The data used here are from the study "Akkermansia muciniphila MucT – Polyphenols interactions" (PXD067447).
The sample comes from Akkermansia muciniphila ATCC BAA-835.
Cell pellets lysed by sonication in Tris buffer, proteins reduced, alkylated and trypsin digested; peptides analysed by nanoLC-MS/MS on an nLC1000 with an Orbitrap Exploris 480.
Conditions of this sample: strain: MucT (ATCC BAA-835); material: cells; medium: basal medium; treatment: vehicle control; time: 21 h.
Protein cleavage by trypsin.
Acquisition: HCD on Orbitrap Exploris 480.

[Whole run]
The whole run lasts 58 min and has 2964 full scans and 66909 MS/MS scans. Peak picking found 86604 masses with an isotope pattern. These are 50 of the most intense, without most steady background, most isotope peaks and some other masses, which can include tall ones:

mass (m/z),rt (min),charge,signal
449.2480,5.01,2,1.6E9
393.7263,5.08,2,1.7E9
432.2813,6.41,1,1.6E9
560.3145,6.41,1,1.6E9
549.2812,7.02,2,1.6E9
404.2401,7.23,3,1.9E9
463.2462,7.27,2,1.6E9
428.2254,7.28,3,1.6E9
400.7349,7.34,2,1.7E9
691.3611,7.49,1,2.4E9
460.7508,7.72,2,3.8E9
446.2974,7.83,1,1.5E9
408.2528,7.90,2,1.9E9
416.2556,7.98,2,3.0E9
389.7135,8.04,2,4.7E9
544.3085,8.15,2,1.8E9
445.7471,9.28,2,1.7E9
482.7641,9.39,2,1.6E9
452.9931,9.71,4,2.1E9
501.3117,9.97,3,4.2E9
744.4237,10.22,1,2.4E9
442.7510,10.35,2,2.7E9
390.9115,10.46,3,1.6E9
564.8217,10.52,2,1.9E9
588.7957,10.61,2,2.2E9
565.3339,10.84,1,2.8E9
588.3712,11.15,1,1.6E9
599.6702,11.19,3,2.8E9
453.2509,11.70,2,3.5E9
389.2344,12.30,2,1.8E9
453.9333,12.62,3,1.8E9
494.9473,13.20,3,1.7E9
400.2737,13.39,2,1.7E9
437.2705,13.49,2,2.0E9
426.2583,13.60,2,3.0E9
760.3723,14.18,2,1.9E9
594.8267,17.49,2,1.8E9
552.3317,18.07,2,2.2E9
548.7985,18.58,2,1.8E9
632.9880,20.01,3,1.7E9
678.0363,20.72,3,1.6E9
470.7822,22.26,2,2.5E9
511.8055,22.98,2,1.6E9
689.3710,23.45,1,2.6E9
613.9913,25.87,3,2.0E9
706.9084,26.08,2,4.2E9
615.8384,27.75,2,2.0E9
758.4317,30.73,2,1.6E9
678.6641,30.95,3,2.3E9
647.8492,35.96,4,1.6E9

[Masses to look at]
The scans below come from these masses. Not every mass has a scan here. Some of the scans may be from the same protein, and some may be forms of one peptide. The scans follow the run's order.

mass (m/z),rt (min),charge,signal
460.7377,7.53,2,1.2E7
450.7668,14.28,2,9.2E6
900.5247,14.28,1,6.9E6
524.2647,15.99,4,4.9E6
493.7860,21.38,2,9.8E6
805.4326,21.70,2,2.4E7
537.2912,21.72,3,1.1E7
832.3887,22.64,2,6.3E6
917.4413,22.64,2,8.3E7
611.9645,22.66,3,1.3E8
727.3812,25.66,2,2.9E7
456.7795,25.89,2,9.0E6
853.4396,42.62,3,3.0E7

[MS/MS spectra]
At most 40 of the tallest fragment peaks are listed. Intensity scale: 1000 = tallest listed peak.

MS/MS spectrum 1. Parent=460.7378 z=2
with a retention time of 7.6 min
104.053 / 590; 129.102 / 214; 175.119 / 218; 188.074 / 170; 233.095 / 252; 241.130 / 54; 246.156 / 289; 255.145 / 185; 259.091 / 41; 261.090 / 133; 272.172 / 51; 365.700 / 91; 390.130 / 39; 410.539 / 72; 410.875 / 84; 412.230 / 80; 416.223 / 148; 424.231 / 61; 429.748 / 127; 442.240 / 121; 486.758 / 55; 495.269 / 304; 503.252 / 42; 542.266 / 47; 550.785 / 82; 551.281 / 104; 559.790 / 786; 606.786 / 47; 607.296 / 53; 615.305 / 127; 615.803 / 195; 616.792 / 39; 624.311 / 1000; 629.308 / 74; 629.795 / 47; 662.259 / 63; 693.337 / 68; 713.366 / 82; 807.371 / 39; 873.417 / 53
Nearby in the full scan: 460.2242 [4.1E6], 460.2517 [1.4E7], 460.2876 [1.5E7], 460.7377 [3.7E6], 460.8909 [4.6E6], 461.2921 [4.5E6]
Suggested sequence: not identified

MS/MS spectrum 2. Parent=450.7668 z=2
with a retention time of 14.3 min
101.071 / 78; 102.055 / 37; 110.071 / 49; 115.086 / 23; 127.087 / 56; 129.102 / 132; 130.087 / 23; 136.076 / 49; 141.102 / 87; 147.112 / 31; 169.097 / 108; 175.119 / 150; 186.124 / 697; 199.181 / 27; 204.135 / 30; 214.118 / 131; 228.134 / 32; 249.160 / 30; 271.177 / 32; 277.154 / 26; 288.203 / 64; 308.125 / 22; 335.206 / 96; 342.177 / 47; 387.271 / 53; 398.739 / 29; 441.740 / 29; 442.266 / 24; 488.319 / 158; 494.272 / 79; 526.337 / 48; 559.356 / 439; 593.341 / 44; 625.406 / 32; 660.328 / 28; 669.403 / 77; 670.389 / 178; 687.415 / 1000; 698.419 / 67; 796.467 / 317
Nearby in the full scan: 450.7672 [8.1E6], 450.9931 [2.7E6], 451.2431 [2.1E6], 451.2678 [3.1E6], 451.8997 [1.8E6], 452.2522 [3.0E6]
Suggested sequence: NVQATVLR, 99%
Marked peaks:
101.07 imm. Q
175.12 y1
186.12 a2
214.12 b2
228.13 VQ internal
271.18 y2-NH3
288.20 y2
335.21 y6-H2O 2+
342.18 b3
387.27 y3
488.32 y4
559.36 y5
669.40 y6-H2O
670.39 y6-NH3
687.42 y6

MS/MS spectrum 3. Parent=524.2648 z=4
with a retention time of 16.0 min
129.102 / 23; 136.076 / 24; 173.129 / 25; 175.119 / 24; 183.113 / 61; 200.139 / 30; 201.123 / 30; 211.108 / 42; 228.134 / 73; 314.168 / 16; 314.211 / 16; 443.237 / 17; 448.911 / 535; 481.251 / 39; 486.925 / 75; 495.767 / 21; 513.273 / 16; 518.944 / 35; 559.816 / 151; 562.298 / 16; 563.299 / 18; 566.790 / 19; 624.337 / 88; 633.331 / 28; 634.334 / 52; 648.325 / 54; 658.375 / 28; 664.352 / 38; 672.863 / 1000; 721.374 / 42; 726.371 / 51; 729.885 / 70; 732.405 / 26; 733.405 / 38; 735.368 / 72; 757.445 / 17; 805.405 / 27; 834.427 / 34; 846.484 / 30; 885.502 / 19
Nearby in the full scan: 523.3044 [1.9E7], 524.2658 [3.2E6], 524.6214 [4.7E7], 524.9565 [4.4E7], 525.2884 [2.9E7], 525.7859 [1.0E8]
Suggested sequence: EAVNAGTGVYMLHGRHPER, 90%
Marked peaks:
136.08 imm. Y
175.12 y1
566.79 y9 2+
648.33 y10 2+
726.37 y12 2+
805.41 y14 2+

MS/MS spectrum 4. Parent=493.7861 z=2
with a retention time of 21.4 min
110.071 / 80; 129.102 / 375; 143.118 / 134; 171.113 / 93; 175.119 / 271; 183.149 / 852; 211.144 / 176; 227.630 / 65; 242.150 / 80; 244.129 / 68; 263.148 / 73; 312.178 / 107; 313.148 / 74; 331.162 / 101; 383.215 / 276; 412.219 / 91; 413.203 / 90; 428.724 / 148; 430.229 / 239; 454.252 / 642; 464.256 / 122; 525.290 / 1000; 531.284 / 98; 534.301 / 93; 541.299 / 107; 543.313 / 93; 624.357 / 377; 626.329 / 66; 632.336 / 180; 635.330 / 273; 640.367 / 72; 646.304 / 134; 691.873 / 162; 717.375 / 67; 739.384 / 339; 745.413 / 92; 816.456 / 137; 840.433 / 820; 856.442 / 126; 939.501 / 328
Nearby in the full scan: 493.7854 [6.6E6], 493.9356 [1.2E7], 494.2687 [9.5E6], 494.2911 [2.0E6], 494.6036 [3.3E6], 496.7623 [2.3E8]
Suggested sequence: GIALTAEGVR, 90%
Marked peaks:
143.12 a2
171.11 b2
175.12 y1
242.15 b3
531.28 y5
632.34 y6
745.41 y7
816.46 y8

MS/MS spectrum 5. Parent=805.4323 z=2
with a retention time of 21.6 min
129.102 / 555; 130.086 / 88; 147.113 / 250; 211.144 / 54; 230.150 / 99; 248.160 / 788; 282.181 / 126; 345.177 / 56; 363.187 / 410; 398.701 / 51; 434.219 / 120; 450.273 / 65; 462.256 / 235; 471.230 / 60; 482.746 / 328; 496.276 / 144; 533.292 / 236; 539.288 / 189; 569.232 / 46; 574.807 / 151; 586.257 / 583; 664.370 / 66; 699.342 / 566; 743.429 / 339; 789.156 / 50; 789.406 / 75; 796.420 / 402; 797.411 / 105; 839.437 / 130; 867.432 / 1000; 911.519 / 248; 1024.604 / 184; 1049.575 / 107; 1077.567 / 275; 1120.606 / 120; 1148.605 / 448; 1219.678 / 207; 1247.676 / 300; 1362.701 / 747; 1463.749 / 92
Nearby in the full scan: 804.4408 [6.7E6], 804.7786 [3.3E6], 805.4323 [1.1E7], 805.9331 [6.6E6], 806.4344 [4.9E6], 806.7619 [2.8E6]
Suggested sequence: RANEDIPAPLAVDTK, 99%
Marked peaks:
129.10 y1-H2O
130.09 y1-NH3
147.11 y1
211.14 IP internal
230.15 y2-H2O
248.16 y2
282.18 IPA internal
345.18 y3-H2O
363.19 y3
398.70 b7 2+
434.22 b8 2+
450.27 PAPLA internal
462.26 y4
471.23 b4
482.75 b9 2+
496.28 PLAVD internal
533.29 y5
539.29 b10 2+
569.23 b5-NH3
574.81 b11 2+
586.26 b5
699.34 b6
743.43 y7
796.42 prec-H2O 2+
839.44 a8
867.43 b8
911.52 y9
1024.60 y10
1049.58 a10
1077.57 b10
1120.61 a11
1148.61 b11
1219.68 a12
1247.68 b12
1362.70 b13
1463.75 b14

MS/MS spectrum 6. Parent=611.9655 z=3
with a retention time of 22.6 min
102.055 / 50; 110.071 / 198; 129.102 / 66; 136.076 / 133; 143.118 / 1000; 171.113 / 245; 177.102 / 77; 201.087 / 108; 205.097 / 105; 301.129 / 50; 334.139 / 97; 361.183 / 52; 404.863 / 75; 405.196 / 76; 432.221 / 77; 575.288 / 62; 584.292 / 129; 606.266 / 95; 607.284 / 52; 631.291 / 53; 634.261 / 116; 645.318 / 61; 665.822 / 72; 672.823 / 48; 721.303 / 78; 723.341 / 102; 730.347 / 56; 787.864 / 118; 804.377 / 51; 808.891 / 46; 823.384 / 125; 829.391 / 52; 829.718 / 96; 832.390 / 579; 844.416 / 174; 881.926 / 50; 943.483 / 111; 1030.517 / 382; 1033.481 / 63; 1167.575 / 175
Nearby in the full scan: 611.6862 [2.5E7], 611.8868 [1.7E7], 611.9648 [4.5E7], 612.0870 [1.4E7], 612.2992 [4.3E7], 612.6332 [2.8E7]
Suggested sequence: AVGFEYHSVGRPSVEEA, 99%
Marked peaks:
102.06 imm. E
110.07 imm. H
136.08 imm. Y
143.12 a2
171.11 b2
177.10 GF-CO internal
201.09 y2-H2O
205.10 GF internal
301.13 YH internal
334.14 GFE internal
575.29 y11-H2O 2+
584.29 y11 2+
631.29 y6
665.82 y12 2+
730.35 y13 2+
804.38 b7
823.38 y15-H2O 2+
832.39 y15 2+
844.42 y8
881.93 y16 2+
943.48 y9
1030.52 y10
1167.58 y11

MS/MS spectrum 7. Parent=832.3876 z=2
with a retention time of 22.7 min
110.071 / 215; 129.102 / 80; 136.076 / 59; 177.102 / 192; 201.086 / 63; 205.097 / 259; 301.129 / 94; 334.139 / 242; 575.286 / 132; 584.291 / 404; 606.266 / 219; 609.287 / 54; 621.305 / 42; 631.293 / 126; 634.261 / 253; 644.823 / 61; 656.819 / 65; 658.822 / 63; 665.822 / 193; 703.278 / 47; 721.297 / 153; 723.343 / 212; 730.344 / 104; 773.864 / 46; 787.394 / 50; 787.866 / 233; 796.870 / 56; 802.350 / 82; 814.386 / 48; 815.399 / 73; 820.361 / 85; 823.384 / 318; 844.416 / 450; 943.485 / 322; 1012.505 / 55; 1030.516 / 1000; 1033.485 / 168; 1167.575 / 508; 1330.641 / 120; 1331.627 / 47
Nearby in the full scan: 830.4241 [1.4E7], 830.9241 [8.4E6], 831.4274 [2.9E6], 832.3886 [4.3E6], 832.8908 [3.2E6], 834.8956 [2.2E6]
Compared with scan 6, the neutral mass is about 170.11 Da lighter. The two peak together, so the shorter may have broken off the longer in the ion source. Recurring here: scan 6's y6, y8, y9, y10, y11, y11 2+, y12 2+ and y13 2+. Moved by the same mass: scan 6's b7 to 634.26 (b5 here).
Suggested sequence: GFEYHSVGRPSVEEA, 99%
Marked peaks:
110.07 imm. H
136.08 imm. Y
177.10 a2
201.09 y2-H2O
205.10 b2
301.13 YH internal
334.14 b3
575.29 y11-H2O 2+
584.29 y11 2+
606.27 a5
609.29 b11 2+
631.29 y6
634.26 b5
656.82 y12-H2O 2+
658.82 b12 2+
665.82 y12 2+
703.28 b6-H2O
721.30 b6
723.34 b13 2+
730.34 y13 2+
787.39 y7
787.87 b14 2+
802.35 b7-H2O
820.36 b7
823.38 prec-H2O 2+
844.42 y8
943.49 y9
1012.51 y10-H2O
1030.52 y10
1033.49 b9
1167.58 y11
1330.64 y12

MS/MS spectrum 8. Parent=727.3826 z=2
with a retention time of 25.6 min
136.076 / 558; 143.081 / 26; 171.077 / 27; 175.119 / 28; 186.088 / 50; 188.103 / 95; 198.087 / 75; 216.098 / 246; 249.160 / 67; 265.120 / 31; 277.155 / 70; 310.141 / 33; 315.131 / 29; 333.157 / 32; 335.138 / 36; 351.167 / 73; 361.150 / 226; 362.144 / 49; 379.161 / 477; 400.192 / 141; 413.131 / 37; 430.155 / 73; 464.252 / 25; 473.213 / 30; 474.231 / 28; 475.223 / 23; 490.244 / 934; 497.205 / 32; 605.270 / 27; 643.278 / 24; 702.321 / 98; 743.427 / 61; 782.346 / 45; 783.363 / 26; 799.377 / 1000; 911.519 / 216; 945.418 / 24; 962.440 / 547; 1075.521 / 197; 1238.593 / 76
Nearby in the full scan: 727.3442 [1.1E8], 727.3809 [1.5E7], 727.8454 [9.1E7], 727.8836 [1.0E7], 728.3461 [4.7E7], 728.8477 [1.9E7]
Relative to scan 5, this peptide measures about 156.10 Da lighter. Shared peaks include scan 5's y7 and y9. Shifted by that mass: that scan's b4 to 315.13 (b3 here), b5 to 430.16 (b4 here).
Suggested sequence: ANEDIPAPLAVDTK, 90%
Marked peaks:
186.09 b2
315.13 b3
413.13 b4-NH3
430.16 b4
743.43 y7
911.52 y9
Probably co-isolated: NTYIYPPDPSMR (2+, m/z 727.34): y1 175.12, b2 216.10, b3 379.16, y4 490.24, y5 605.27, y6 702.32, y7 799.38, y8 962.44, y9 1075.52, y10 1238.59

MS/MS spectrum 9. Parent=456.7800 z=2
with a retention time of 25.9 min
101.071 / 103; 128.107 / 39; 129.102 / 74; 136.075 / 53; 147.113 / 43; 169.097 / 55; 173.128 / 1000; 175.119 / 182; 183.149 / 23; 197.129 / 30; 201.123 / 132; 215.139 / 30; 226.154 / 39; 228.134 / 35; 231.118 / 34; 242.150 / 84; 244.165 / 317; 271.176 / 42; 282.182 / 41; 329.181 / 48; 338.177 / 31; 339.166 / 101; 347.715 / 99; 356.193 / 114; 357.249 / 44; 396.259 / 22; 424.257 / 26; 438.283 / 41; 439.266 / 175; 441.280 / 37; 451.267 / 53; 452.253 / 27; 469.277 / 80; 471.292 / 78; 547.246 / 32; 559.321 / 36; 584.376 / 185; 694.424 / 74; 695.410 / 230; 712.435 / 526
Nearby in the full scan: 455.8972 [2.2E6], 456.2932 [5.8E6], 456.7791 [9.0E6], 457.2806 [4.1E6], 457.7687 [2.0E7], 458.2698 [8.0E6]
Suggested sequence: SIQLNLPK, 99%
Marked peaks:
101.07 imm. Q
129.10 y1-H2O
147.11 y1
173.13 a2
201.12 b2
226.15 y2-H2O
228.13 LN internal
242.15 IQ internal
244.17 y2
329.18 b3
356.19 QLN internal
357.25 y3
424.26 b4-H2O
469.28 IQLN internal
471.29 y4
584.38 y5
695.41 y6-NH3
712.44 y6

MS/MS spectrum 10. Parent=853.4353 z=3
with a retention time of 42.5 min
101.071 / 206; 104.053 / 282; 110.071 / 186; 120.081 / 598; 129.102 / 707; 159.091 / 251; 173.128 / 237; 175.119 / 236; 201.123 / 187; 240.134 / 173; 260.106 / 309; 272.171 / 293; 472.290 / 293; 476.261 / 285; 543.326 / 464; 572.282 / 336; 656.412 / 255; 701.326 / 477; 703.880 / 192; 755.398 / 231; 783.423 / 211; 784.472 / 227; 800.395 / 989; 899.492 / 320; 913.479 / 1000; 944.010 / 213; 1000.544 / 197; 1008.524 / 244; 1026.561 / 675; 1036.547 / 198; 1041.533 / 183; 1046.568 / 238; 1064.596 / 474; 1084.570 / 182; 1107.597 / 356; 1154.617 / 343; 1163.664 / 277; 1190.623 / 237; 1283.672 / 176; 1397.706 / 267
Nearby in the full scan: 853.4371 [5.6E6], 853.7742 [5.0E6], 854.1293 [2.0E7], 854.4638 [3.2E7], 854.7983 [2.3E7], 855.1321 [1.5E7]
Suggested sequence: MQVIIHQWAFNGSFDQLASLPR, 99%
Marked peaks:
101.07 imm. Q
104.05 imm. M
110.07 imm. H
120.08 imm. F
159.09 imm. W
175.12 y1
260.11 b2
272.17 y2
472.29 y4
543.33 y5
656.41 y6
784.47 y7
899.49 y8
1036.55 b8
1046.57 y9
1107.60 b9
1190.62 y11
Probably co-isolated: VPSKEEIAPIVNEQLIVEFYSR (3+, m/z 854.13): y4 572.28, y5 701.33, b7 783.42, y6 800.40, y7 913.48, y8 1026.56, b10 1064.60, y10 1283.67, y11 1397.71

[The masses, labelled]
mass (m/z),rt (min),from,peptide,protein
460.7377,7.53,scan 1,unassigned,-
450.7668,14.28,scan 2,NVQATVLR,proB
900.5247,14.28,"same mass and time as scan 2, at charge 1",NVQATVLR,proB
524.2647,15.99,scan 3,EAVNAGTGVYMLHGRHPER,proB
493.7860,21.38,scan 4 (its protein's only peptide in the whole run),GIALTAEGVR,"Transcriptional regulator, LysR family (B2UQ03) (rests on one peptide)"
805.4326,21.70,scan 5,RANEDIPAPLAVDTK,DOMON-like domain-containing protein (B2UL16)
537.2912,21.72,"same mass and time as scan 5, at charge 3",RANEDIPAPLAVDTK,DOMON-like domain-containing protein (B2UL16)
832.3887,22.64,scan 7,GFEYHSVGRPSVEEA,UDP-glucose 6-dehydrogenase (B2UKY4)
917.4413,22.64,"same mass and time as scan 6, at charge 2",AVGFEYHSVGRPSVEEA,UDP-glucose 6-dehydrogenase (B2UKY4)
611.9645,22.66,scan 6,AVGFEYHSVGRPSVEEA,UDP-glucose 6-dehydrogenase (B2UKY4)
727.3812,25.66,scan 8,ANEDIPAPLAVDTK,DOMON-like domain-containing protein (B2UL16)
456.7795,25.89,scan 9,SIQLNLPK,ruvB
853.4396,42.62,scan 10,MQVIIHQWAFNGSFDQLASLPR,DOMON-like domain-containing protein (B2UL16)

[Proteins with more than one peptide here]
- Scans 2 and 3: 2 peptides of Glutamate 5-kinase (proB, B2UNZ7). These scans cover residues 110-117 and 214-232 of its 261 residues.
- Scans 5, 8 and 10: 3 peptides of DOMON-like domain-containing protein (Amuc_1467, B2UL16). These scans cover residues 1-22 and 113-127 of its 194 residues.
- Scans 6 and 7: 2 peptides of UDP-glucose 6-dehydrogenase (Amuc_1435, B2UKY4). These scans cover residues 424-440 of its 440 residues.